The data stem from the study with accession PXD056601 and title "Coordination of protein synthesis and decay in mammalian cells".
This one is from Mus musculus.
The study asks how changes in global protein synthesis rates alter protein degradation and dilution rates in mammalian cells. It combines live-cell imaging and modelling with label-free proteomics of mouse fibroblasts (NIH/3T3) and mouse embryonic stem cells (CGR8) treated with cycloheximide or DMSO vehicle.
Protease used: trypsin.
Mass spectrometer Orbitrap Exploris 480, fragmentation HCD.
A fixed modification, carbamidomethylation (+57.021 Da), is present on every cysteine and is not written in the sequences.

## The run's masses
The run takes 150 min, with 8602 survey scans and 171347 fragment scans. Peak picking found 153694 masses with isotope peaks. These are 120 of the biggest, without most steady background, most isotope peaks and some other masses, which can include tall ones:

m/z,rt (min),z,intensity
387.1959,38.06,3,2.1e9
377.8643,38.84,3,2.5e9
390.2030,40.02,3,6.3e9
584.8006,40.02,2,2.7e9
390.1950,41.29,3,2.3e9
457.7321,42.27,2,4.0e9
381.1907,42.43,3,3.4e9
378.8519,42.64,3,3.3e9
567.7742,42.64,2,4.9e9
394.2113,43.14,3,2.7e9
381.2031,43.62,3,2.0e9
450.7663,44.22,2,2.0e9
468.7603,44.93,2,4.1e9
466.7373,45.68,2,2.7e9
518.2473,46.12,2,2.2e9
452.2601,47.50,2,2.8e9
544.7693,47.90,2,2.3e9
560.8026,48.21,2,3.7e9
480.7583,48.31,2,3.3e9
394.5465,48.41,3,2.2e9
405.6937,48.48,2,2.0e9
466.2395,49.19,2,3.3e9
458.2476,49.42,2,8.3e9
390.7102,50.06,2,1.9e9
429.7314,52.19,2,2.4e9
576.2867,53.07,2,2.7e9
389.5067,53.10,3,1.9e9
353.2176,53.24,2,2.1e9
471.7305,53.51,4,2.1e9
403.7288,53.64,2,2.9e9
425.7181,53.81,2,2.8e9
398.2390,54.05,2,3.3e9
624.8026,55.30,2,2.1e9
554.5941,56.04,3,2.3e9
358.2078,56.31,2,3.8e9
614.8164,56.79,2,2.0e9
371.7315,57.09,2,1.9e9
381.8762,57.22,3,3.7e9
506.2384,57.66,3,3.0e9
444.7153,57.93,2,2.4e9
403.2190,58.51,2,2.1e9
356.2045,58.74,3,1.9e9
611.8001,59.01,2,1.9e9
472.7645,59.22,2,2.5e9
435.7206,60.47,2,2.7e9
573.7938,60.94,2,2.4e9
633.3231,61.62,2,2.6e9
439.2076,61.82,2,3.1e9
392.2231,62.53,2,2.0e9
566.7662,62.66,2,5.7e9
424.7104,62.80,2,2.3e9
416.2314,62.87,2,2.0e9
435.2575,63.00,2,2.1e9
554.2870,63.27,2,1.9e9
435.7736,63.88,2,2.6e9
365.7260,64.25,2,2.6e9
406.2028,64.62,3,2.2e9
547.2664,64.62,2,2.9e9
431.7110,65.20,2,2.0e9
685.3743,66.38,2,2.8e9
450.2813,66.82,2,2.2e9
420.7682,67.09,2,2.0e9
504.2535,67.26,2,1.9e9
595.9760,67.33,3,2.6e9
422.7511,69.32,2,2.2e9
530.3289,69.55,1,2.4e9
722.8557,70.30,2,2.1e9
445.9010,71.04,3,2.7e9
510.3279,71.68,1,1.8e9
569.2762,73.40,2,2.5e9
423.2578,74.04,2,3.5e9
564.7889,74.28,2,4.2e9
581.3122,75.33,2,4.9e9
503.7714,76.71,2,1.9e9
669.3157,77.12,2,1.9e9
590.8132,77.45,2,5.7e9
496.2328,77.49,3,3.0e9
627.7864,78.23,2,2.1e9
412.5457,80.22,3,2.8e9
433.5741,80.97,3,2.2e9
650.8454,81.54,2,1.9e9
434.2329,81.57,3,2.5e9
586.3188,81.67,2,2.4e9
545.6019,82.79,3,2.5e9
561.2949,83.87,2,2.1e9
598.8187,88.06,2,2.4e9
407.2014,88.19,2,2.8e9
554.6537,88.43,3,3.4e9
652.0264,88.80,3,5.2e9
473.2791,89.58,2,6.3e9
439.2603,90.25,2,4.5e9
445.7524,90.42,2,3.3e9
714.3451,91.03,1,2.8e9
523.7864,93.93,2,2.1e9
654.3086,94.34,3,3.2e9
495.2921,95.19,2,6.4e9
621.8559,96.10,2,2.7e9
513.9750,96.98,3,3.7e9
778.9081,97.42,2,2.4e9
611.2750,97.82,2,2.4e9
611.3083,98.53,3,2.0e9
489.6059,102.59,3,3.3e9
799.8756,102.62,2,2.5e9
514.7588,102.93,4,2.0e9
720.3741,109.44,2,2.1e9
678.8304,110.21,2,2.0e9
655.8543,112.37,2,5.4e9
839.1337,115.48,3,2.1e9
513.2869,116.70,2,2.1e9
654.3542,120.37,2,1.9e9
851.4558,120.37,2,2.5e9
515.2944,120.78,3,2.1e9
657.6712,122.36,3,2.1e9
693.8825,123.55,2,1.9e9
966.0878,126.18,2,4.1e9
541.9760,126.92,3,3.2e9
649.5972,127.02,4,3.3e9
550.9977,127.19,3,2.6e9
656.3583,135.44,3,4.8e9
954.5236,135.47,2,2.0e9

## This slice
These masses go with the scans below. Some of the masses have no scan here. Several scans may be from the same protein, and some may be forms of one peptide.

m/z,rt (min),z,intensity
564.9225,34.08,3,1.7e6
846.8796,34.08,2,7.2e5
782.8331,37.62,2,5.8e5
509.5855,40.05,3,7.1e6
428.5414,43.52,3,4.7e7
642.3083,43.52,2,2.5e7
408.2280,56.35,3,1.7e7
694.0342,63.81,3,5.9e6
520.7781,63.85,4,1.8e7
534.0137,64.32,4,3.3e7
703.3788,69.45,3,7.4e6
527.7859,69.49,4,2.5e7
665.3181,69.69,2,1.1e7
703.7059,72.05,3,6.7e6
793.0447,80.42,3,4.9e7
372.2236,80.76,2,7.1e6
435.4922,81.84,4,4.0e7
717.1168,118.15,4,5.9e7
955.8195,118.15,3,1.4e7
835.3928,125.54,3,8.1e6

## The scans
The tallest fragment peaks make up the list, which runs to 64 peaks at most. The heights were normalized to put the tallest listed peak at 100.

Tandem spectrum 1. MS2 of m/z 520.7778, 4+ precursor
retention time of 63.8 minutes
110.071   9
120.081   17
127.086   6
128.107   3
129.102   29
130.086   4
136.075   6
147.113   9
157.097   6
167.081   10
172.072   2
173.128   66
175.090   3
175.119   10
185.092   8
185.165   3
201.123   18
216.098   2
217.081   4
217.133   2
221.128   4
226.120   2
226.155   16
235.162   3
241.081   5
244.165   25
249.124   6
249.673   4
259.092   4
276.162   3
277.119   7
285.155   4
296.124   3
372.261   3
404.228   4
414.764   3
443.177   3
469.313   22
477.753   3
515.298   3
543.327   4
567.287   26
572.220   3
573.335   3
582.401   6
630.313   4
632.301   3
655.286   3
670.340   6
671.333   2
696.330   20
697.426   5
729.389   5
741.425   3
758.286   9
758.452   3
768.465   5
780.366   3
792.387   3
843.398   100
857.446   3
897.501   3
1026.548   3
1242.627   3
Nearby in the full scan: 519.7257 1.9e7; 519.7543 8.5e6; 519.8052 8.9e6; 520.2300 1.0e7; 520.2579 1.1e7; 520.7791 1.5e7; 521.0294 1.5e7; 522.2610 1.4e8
ID: LKNGLSQPSEEEADIPKPK (near certain, 99%)
Protein: Nucleolar RNA helicase 2 (Ddx21, Q9JIK5)
Annotated peaks: 147.113 = y1, 244.165 = y2, 372.261 = y3, 469.313 = y4, 235.162 = y4²⁺, 582.401 = y5, 697.426 = y6, 768.465 = y7, 897.501 = y8, 1026.548 = y9, 1242.627 = y11, 670.340 = y12²⁺, 741.425 = b7, 129.102 = y1-H2O, 130.086 = y1-NH3, 226.155 = y2-H2O

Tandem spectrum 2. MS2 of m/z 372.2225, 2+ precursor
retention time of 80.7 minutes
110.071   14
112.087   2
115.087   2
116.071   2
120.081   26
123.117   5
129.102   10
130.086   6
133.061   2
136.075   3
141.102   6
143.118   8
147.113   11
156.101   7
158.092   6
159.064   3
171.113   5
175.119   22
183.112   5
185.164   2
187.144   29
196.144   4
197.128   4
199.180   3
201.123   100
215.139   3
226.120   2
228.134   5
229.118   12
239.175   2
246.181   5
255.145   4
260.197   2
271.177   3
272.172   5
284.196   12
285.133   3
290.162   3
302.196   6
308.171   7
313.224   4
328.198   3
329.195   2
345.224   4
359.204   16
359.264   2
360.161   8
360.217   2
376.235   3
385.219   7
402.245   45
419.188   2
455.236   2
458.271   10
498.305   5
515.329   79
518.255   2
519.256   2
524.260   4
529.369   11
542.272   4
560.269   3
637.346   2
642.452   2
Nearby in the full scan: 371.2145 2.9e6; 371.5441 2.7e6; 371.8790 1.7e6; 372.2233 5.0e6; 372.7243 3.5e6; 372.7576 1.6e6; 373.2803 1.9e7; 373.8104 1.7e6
ID: DILGGIR (likely, 65%) or DILGGLR (long shot, 10%) or none of these (long shot, 25%)
Mass alone cannot separate the I and L versions.
Protein: GMP reductase 2 (Gmpr2, Q99L27) (or a close relative), if the peptide is right
Annotated peaks under the best match: 175.119 = y1, 345.224 = y3, 402.245 = y4, 515.329 = y5, 229.118 = b2, 158.092 = y1-NH3, 271.177 = y2-NH3, 328.198 = y3-NH3, 385.219 = y4-NH3, 498.305 = y5-NH3, 201.123 = a2, 143.118 = LG-CO internal, 171.113 = LG internal, 228.134 = LGG internal, 284.196 = ILG internal, 112.087 = imm(R-NH3)

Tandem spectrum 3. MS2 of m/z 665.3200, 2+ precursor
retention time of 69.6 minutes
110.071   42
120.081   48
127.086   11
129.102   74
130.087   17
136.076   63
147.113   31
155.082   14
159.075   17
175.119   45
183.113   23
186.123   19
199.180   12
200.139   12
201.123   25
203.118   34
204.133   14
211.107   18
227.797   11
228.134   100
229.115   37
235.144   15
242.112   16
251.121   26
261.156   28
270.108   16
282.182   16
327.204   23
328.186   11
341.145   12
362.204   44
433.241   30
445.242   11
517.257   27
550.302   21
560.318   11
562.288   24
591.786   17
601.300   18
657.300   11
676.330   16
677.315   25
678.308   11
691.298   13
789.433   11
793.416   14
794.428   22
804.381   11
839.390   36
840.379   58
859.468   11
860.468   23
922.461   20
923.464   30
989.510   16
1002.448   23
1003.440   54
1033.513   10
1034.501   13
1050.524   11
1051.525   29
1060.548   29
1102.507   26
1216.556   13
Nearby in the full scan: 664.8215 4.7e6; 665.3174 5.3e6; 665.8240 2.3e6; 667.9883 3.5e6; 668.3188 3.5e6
ID: INVYYN[+0.9840]EATGGK (very likely, 95%)
Protein: Tubulin beta-4B chain (Tubb4b, P68372)
Annotated peaks: 147.113 = y1, 204.133 = y2, 261.156 = y3, 362.204 = y4, 433.241 = y5, 562.288 = y6, 677.315 = y7, 840.379 = y8, 1003.440 = y9, 1102.507 = y10, 1216.556 = y11, 228.134 = b2, 327.204 = b3, 129.102 = y1-H2O, 130.087 = y1-NH3, 186.123 = y2-H2O, 211.107 = b2-NH3, 200.139 = a2, 136.076 = imm(Y)

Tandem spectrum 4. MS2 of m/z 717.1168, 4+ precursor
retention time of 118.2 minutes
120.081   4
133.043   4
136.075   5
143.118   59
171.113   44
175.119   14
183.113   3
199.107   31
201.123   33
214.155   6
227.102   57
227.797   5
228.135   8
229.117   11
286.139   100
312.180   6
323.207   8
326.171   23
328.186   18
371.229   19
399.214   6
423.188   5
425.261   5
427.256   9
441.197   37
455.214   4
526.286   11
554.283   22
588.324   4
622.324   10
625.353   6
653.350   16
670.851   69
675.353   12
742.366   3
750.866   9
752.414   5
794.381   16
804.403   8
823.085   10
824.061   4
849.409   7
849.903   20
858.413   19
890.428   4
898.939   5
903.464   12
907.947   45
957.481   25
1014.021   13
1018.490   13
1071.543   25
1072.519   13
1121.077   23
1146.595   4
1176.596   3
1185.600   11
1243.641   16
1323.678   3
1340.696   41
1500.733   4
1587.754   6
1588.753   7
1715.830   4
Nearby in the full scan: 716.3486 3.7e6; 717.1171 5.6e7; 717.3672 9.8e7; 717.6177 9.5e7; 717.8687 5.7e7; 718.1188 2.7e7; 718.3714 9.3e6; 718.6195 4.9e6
ID: GLDIPEVDLVVQSCPPKDVESYIHR (near certain, 99%)
Protein: Nucleolar RNA helicase 2 (Ddx21, Q9JIK5)
Annotated peaks: 175.119 = y1, 312.180 = y2, 425.261 = y3, 588.324 = y4, 675.353 = y5, 804.403 = y6, 903.464 = y7, 1018.490 = y8, 1146.595 = y9, 1243.641 = y10, 622.324 = y10²⁺, 1340.696 = y11, 670.851 = y11²⁺, 1500.733 = y12, 750.866 = y12²⁺, 1587.754 = y13, 794.381 = y13²⁺, 1715.830 = y14, 858.413 = y14²⁺, 907.947 = y15²⁺, 957.481 = y16²⁺, 1014.021 = y17²⁺, 1071.543 = y18²⁺, 1121.077 = y19²⁺, 1185.600 = y20²⁺, 823.085 = y21³⁺, 171.113 = b2, 286.139 = b3, 1323.678 = y11-NH3, 849.409 = y14-H2O²⁺, 849.903 = y14-NH3²⁺, 898.939 = y15-H2O²⁺, 1176.596 = y20-H2O²⁺, 143.118 = a2, 199.107 = PE-CO internal, 201.123 = LD-CO internal, 227.102 = PE internal, 228.135 = VQ internal, 229.117 = LD internal, 323.207 = PPK internal, 326.171 = DIP internal, 328.186 = VDL internal, 427.256 = VDLV internal, 441.197 = PEVD internal, 455.214 = DIPE internal, 554.283 = PEVDL internal, 653.350 = PEVDLV internal, 133.043 = imm(C(cam)), 136.075 = imm(Y), 1588.753 = y13 M+1

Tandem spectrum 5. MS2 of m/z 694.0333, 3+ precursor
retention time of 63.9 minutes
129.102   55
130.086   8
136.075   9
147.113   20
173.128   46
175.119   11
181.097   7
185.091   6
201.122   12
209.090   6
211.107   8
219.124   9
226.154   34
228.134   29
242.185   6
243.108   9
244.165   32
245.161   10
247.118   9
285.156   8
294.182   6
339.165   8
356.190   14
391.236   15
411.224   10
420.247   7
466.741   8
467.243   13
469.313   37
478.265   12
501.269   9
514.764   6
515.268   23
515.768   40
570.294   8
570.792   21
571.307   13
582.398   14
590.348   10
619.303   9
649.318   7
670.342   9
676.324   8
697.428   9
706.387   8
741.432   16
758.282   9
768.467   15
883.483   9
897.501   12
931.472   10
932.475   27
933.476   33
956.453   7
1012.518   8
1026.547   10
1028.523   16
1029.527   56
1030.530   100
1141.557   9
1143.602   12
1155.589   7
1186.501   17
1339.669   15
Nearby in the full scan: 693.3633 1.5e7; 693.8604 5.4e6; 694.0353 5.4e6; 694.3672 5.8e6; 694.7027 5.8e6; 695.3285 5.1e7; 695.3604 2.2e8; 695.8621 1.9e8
The same neutral mass as scan 1, in a different charge state and at about the same time. The peaks in common include scan 1's y2, y4, y5, y6, y7, y8, y9 and y12²⁺.
ID: LKNGLSQPSEEEADIPKPK (near certain, 99%)
Protein: Nucleolar RNA helicase 2 (Ddx21, Q9JIK5)
Annotated peaks: 147.113 = y1, 244.165 = y2, 469.313 = y4, 582.398 = y5, 697.428 = y6, 768.467 = y7, 897.501 = y8, 1026.547 = y9, 1155.589 = y10, 1339.669 = y12, 670.342 = y12²⁺, 242.185 = b2, 741.432 = b7, 129.102 = y1-H2O, 130.086 = y1-NH3, 226.154 = y2-H2O, 411.224 = b8-NH3²⁺, 285.156 = NGL internal

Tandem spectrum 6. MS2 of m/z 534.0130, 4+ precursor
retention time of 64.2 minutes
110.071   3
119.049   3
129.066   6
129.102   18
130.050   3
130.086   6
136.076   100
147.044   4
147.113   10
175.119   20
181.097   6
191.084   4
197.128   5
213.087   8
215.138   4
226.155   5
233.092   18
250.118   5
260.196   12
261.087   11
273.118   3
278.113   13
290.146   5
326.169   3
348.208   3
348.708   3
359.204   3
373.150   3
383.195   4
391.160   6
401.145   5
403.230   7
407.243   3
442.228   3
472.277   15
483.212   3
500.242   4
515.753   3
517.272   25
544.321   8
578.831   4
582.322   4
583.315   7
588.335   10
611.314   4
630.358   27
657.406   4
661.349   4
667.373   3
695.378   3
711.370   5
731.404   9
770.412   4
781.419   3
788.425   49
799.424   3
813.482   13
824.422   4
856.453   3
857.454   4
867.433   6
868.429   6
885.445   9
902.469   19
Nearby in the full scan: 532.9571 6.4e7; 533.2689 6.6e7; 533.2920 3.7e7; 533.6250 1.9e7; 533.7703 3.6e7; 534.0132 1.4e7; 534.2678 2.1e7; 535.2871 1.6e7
ID: LGSDGAEESMETLPKPSEKK (toss-up, 60%) or none of these (toss-up, 40%)
Protein: Nucleolar RNA helicase 2 (Ddx21, Q9JIK5), if the peptide is right
Annotated peaks: 147.113 = y1, 588.335 = y5, 813.482 = y7, 407.243 = y7²⁺, 578.831 = y10²⁺, 129.102 = y1-H2O, 130.086 = y1-NH3

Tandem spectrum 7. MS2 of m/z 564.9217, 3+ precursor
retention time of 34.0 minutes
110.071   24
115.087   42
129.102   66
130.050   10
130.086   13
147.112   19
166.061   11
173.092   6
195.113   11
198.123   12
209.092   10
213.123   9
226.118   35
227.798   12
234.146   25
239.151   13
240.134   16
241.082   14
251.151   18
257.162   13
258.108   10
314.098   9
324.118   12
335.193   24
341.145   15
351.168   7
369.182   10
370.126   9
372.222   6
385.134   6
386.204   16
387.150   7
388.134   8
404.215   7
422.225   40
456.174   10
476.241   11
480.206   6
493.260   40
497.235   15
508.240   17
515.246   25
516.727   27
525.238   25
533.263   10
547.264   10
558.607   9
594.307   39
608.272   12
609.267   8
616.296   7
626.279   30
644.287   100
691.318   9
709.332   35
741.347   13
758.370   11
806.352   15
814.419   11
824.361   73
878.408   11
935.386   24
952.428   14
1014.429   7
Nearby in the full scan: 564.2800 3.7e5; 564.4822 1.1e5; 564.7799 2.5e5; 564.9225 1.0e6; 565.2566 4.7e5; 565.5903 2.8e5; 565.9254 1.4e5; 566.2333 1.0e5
ID: KQEEEPQDDTASTSK (near certain, 99%)
Protein: Nucleolar RNA helicase 2 (Ddx21, Q9JIK5)
Annotated peaks: 147.112 = y1, 234.146 = y2, 335.193 = y3, 422.225 = y4, 493.260 = y5, 594.307 = y6, 709.332 = y7, 824.361 = y8, 952.428 = y9, 525.238 = y10²⁺, 257.162 = b2, 386.204 = b3, 515.246 = b4, 644.287 = b5, 741.347 = b6, 129.102 = y1-H2O, 130.086 = y1-NH3, 404.215 = y4-H2O, 476.241 = y5-NH3, 691.318 = y7-H2O, 806.352 = y8-H2O, 935.386 = y9-NH3, 516.727 = y10-NH3²⁺, 239.151 = b2-H2O, 240.134 = b2-NH3, 369.182 = b3-NH3, 497.235 = b4-H2O, 626.279 = b5-H2O, 616.296 = a5, 173.092 = TA internal, 198.123 = PQ-CO internal, 226.118 = PQ internal, 258.108 = QE internal, 341.145 = PQD internal, 370.126 = EEE-H2O internal, 387.150 = QEE internal, 388.134 = EEE internal, 456.174 = PQDD internal

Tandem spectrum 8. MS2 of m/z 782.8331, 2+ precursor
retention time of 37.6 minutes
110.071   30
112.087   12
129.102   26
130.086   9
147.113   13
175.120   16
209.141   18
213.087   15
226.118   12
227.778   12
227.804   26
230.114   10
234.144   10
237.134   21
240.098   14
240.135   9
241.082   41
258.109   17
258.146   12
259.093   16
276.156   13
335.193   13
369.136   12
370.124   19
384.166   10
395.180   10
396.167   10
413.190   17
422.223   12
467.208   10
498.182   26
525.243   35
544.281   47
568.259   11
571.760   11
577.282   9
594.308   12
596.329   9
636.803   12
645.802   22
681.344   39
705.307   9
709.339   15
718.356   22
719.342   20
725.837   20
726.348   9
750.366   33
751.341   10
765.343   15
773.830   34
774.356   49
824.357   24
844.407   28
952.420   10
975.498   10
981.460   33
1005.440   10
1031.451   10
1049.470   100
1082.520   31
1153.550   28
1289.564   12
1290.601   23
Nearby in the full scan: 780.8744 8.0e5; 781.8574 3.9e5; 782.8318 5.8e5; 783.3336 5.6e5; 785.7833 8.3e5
Against scan 7, the neutral mass is about 128.09 Da lighter. Recurring here: scan 7's y2, y3, y4, y6, y7, y8, y9 and y10²⁺. Shifted by that mass: scan 7's b3 to 258.109 (b2 here).
ID: QEEEPQDDTASTSK (near certain, 99%)
Protein: Nucleolar RNA helicase 2 (Ddx21, Q9JIK5)
Annotated peaks: 147.113 = y1, 234.144 = y2, 335.193 = y3, 422.223 = y4, 594.308 = y6, 709.339 = y7, 824.357 = y8, 952.420 = y9, 1049.470 = y10, 525.243 = y10²⁺, 258.109 = b2, 129.102 = y1-H2O, 130.086 = y1-NH3, 577.282 = y6-NH3, 1031.451 = y10-H2O, 1289.564 = y12-H2O, 240.098 = b2-H2O, 241.082 = b2-NH3, 369.136 = b3-H2O, 370.124 = b3-NH3, 498.182 = b4-H2O, 230.114 = a2, 773.830 = p-H2O²⁺

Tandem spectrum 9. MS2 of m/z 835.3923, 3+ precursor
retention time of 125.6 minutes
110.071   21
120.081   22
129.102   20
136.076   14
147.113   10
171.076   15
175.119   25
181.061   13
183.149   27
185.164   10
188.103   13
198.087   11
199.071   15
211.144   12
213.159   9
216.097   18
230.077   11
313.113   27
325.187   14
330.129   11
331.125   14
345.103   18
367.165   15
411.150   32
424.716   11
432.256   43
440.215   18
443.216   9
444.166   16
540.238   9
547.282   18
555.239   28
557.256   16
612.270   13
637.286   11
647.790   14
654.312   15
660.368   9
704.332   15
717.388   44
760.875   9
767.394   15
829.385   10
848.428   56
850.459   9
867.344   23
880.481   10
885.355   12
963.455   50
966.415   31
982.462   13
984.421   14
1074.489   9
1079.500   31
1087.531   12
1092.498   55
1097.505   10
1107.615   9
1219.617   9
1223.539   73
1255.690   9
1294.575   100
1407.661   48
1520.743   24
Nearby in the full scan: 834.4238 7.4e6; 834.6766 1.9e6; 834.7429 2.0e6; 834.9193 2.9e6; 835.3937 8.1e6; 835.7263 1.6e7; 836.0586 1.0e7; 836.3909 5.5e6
ID: QSDPLNDDVLLAMEDMGLDKER (near certain, 99%)
Protein: Serine/threonine-protein kinase SIK3 (Sik3, Q6P4S6)
Annotated peaks: 175.119 = y1, 432.256 = y3, 547.282 = y4, 660.368 = y5, 717.388 = y6, 848.428 = y7, 424.716 = y7²⁺, 963.455 = y8, 1092.498 = y9, 1223.539 = y10, 612.270 = y10²⁺, 1294.575 = y11, 647.790 = y11²⁺, 1407.661 = y12, 704.332 = y12²⁺, 1520.743 = y13, 760.875 = y13²⁺, 982.462 = y17²⁺, 1087.531 = y19²⁺, 216.097 = b2, 331.125 = b3, 885.355 = b8, 984.421 = b9, 1097.505 = b10, 1074.489 = y9-H2O, 198.087 = b2-H2O, 199.071 = b2-NH3, 313.113 = b3-H2O, 411.150 = b4-NH3, 867.344 = b8-H2O, 966.415 = b9-H2O, 1079.500 = b10-H2O, 188.103 = a2, 829.385 = p-H2O³⁺, 183.149 = PL-CO internal, 185.164 = VL-CO internal, 211.144 = PL internal, 213.159 = VL internal, 230.077 = ND internal, 325.187 = PLN internal, 330.129 = DDV internal, 345.103 = NDD internal, 440.215 = DPLN internal, 443.216 = DDVL internal, 555.239 = PLNDD internal, 654.312 = PLNDDV internal

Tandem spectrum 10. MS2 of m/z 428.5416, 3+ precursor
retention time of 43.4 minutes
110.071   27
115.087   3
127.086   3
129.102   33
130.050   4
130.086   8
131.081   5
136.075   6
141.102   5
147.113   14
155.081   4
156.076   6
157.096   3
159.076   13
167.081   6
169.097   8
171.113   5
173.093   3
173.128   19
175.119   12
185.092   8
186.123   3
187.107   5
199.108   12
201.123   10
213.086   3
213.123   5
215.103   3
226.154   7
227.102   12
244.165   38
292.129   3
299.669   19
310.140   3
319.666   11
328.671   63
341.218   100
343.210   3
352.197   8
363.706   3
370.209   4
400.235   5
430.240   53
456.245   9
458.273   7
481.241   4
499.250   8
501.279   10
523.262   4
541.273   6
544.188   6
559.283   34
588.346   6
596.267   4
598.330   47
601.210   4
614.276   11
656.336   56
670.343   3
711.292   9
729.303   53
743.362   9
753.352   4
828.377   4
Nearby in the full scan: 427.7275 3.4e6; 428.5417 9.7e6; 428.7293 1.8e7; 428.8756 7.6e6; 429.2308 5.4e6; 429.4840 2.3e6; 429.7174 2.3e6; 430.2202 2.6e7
ID: KGPSEDDVDPPK (near certain, 99%)
Protein: Nucleolar RNA helicase 2 (Ddx21, Q9JIK5)
Annotated peaks: 147.113 = y1, 244.165 = y2, 341.218 = y3, 171.113 = y3²⁺, 456.245 = y4, 670.343 = y6, 186.123 = b2, 370.209 = b4, 499.250 = b5, 614.276 = b6, 729.303 = b7, 828.377 = b8, 129.102 = y1-H2O, 130.086 = y1-NH3, 226.154 = y2-H2O, 169.097 = b2-NH3, 352.197 = b4-H2O, 481.241 = b5-H2O, 596.267 = b6-H2O, 711.292 = b7-H2O, 310.140 = DPP internal, 544.188 = PSEDD internal

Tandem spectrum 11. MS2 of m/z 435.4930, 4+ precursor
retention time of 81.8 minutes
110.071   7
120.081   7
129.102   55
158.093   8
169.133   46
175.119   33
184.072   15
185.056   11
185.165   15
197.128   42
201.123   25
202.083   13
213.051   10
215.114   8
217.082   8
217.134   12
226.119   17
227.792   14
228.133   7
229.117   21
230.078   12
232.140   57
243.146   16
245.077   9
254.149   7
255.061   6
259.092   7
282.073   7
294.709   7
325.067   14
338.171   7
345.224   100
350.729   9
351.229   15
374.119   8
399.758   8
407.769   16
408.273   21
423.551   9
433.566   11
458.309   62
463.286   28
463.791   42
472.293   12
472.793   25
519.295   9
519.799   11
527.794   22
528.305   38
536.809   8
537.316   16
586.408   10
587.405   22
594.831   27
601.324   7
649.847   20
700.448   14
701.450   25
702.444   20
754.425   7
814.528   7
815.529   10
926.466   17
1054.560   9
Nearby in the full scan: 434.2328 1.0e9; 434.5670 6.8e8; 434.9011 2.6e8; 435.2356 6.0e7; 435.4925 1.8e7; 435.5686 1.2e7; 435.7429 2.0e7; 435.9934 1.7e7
ID: IVEVPFKGDVEHTIR (very likely, 90%)
Protein: GMP reductase 2 (Gmpr2, Q99L27)
Annotated peaks: 175.119 = y1, 754.425 = y6, 926.466 = y8, 1054.560 = y9, 527.794 = y9²⁺, 601.324 = y10²⁺, 649.847 = y11²⁺, 433.566 = y11³⁺, 158.093 = y1-NH3, 185.165 = a2, 110.071 = imm(H), 120.081 = imm(F)
Apparently also in the isolation window: NDEELNKLLGR (3+, m/z 434.23): 230.078 = b2, 232.140 = y2, 345.224 = y3, 458.309 = y4, 586.408 = y5, 700.448 = y6

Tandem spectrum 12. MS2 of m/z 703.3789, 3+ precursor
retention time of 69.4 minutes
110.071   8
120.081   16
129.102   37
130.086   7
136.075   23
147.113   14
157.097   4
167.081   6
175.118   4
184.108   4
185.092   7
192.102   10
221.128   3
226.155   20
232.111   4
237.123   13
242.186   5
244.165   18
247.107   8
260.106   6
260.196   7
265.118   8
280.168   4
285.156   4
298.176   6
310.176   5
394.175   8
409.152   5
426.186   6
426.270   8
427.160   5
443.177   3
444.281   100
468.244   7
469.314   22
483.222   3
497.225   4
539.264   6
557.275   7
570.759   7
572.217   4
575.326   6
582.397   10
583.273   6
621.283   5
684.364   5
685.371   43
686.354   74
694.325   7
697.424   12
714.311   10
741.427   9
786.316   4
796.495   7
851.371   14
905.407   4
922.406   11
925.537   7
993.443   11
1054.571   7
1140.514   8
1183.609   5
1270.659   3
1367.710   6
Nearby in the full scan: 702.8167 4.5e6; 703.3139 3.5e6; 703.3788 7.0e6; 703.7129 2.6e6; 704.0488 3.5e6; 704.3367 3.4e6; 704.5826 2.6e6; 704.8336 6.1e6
ID: LKNGLSQPSEEEVDIPKPK (near certain, 99%)
Protein: Nucleolar RNA helicase 2 (Ddx21, Q9JIK5)
Annotated peaks: 147.113 = y1, 244.165 = y2, 469.314 = y4, 582.397 = y5, 697.424 = y6, 796.495 = y7, 925.537 = y8, 1270.659 = y11, 1367.710 = y12, 684.364 = y12²⁺, 242.186 = b2, 741.427 = b7, 1054.571 = b10, 1183.609 = b11, 129.102 = y1-H2O, 130.086 = y1-NH3, 226.155 = y2-H2O, 298.176 = b6-H2O²⁺
Apparently also in the isolation window: YTFAAHMDGTYK (2+, m/z 702.82): 265.118 = b2, 310.176 = y2, 468.244 = y4, 483.222 = b4, 583.273 = y5, 714.311 = y6, 851.371 = y7, 922.406 = y8, 993.443 = y9, 1140.514 = y10

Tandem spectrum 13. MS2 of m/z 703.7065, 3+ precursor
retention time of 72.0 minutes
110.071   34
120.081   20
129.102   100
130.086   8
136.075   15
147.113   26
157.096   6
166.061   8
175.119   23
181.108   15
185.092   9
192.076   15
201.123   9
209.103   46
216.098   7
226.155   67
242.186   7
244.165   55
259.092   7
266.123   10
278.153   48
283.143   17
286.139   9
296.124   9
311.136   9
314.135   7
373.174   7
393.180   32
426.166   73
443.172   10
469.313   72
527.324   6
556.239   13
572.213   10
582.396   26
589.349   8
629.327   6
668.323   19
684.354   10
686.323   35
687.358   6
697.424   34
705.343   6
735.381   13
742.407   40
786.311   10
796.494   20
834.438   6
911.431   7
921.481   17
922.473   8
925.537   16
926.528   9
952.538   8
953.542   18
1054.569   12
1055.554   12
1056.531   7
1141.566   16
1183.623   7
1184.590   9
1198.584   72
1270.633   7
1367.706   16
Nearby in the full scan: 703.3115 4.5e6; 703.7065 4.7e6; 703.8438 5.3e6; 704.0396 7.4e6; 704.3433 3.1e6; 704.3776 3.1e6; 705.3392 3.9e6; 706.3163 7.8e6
Against scan 12, this peptide measures about 0.98 Da heavier. The peaks in common include scan 12's y4, y5, y6, y7, y8, y11, y12 and y12²⁺. Shifted by that mass: that scan's b7 to 742.407, b11 to 1184.590.
ID: LKN[+0.9840]GLSQPSEEEVDIPKPK (very likely, 90%)
Protein: Nucleolar RNA helicase 2 (Ddx21, Q9JIK5)
Annotated peaks: 147.113 = y1, 244.165 = y2, 469.313 = y4, 582.396 = y5, 697.424 = y6, 796.494 = y7, 925.537 = y8, 1054.569 = y9, 1183.623 = y10, 1270.633 = y11, 1367.706 = y12, 684.354 = y12²⁺, 242.186 = b2, 527.324 = b5, 742.407 = b7, 1184.590 = b11, 129.102 = y1-H2O, 130.086 = y1-NH3, 226.155 = y2-H2O, 286.139 = N[+0.9840]GL internal, 296.124 = PSE-H2O internal, 314.135 = PSE internal, 373.174 = N[+0.9840]GLS internal

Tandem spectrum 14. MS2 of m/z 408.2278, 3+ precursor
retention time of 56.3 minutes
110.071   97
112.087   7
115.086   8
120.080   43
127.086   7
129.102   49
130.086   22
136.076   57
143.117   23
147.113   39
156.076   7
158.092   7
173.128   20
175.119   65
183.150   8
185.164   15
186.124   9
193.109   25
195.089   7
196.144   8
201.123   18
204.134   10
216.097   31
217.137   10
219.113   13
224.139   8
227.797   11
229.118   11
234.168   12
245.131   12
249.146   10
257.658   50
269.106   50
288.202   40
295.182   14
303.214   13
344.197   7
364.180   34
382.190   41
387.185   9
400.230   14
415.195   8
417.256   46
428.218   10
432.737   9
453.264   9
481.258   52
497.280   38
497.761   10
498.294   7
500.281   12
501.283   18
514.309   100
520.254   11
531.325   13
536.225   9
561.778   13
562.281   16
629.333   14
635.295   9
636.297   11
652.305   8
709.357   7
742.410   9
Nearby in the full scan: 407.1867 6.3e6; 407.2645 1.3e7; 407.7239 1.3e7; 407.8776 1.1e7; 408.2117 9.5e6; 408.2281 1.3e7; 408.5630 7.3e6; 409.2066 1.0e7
ID: HMLVLDPNKR (near certain, 99%)
Protein: Serine/threonine-protein kinase SIK3 (Sik3, Q6P4S6)
Annotated peaks: 175.119 = y1, 303.214 = y2, 417.256 = y3, 514.309 = y4, 257.658 = y4²⁺, 629.333 = y5, 269.106 = b2, 382.190 = b3, 481.258 = b4, 158.092 = y1-NH3, 400.230 = y3-NH3, 497.280 = y4-NH3, 249.146 = y4-NH3²⁺, 364.180 = b3-H2O, 453.264 = a4, 201.123 = LD-CO internal, 217.137 = ML-CO internal, 229.118 = LD internal, 245.131 = ML internal, 344.197 = MLV internal, 110.071 = imm(H), 112.087 = imm(R-NH3)

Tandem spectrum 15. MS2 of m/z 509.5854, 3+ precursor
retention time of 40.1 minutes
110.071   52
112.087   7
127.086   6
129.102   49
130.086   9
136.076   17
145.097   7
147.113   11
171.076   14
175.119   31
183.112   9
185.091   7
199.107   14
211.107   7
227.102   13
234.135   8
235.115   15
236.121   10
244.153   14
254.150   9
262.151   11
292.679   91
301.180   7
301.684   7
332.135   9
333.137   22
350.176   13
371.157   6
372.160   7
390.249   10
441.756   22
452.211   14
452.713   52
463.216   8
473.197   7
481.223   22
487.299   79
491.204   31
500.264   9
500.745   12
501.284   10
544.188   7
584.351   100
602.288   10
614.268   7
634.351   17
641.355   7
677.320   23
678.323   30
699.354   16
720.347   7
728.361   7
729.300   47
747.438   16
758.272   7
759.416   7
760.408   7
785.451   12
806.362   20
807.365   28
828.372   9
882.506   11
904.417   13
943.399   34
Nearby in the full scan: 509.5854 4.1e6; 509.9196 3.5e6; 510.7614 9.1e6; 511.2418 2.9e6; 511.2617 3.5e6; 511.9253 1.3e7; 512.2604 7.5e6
Against scan 10, the neutral mass is about 243.13 Da heavier. The peaks in common include scan 10's b7 and b8. Shifted by that mass, divided by the ion's charge: scan 10's y1 to 390.249 (y3 here), y2 to 487.299 (y4 here), y3 to 584.351 (y5 here), y3²⁺ to 292.679 (y5²⁺ here).
ID: KGPSEDDVDPPKSR (near certain, 99%)
Protein: Nucleolar RNA helicase 2 (Ddx21, Q9JIK5)
Annotated peaks: 175.119 = y1, 262.151 = y2, 390.249 = y3, 487.299 = y4, 244.153 = y4²⁺, 584.351 = y5, 292.679 = y5²⁺, 729.300 = b7, 828.372 = b8, 943.399 = b9, 371.157 = GPSE internal, 544.188 = PSEDD internal, 112.087 = imm(R-NH3)

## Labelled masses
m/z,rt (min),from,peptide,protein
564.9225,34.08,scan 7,KQEEEPQDDTASTSK,Ddx21
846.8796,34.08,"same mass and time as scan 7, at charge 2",KQEEEPQDDTASTSK,Ddx21
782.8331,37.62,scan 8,QEEEPQDDTASTSK,Ddx21
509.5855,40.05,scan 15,KGPSEDDVDPPKSR,Ddx21
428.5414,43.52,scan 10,KGPSEDDVDPPK,Ddx21
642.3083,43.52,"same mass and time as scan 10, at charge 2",KGPSEDDVDPPK,Ddx21
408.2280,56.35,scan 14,HMLVLDPNKR,Sik3
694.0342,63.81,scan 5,LKNGLSQPSEEEADIPKPK,Ddx21
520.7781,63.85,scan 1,LKNGLSQPSEEEADIPKPK,Ddx21
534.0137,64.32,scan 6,LGSDGAEESMETLPKPSEKK (uncertain),"Ddx21, if the peptide is right"
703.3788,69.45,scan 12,LKNGLSQPSEEEVDIPKPK,Ddx21
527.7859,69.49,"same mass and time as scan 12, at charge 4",LKNGLSQPSEEEVDIPKPK,Ddx21
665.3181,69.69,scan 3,INVYYN[+0.9840]EATGGK,Tubb4b
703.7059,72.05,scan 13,LKN[+0.9840]GLSQPSEEEVDIPKPK,Ddx21
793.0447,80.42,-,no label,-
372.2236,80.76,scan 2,DILGGIR (uncertain),"Gmpr2 (or a close relative), if the peptide is right"
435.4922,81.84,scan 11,IVEVPFKGDVEHTIR,Gmpr2
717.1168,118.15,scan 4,GLDIPEVDLVVQSCPPKDVESYIHR,Ddx21
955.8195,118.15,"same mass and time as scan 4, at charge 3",GLDIPEVDLVVQSCPPKDVESYIHR,Ddx21
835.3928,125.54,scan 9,QSDPLNDDVLLAMEDMGLDKER,Sik3

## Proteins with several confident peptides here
- Scans 1, 4, 5, 7, 8, 10, 12, 13 and 15: 7 peptides of Nucleolar RNA helicase 2 (Ddx21, Q9JIK5). These scans cover residues 61-74, 78-92, 147-165, 184-202 and 572-596 of its 851 residues. Scan 6 may belong here too.
- Scans 9 and 14: 2 peptides of Serine/threonine-protein kinase SIK3 (Sik3, Q6P4S6). These scans cover residues 296-305 and 341-362 of its 1369 residues.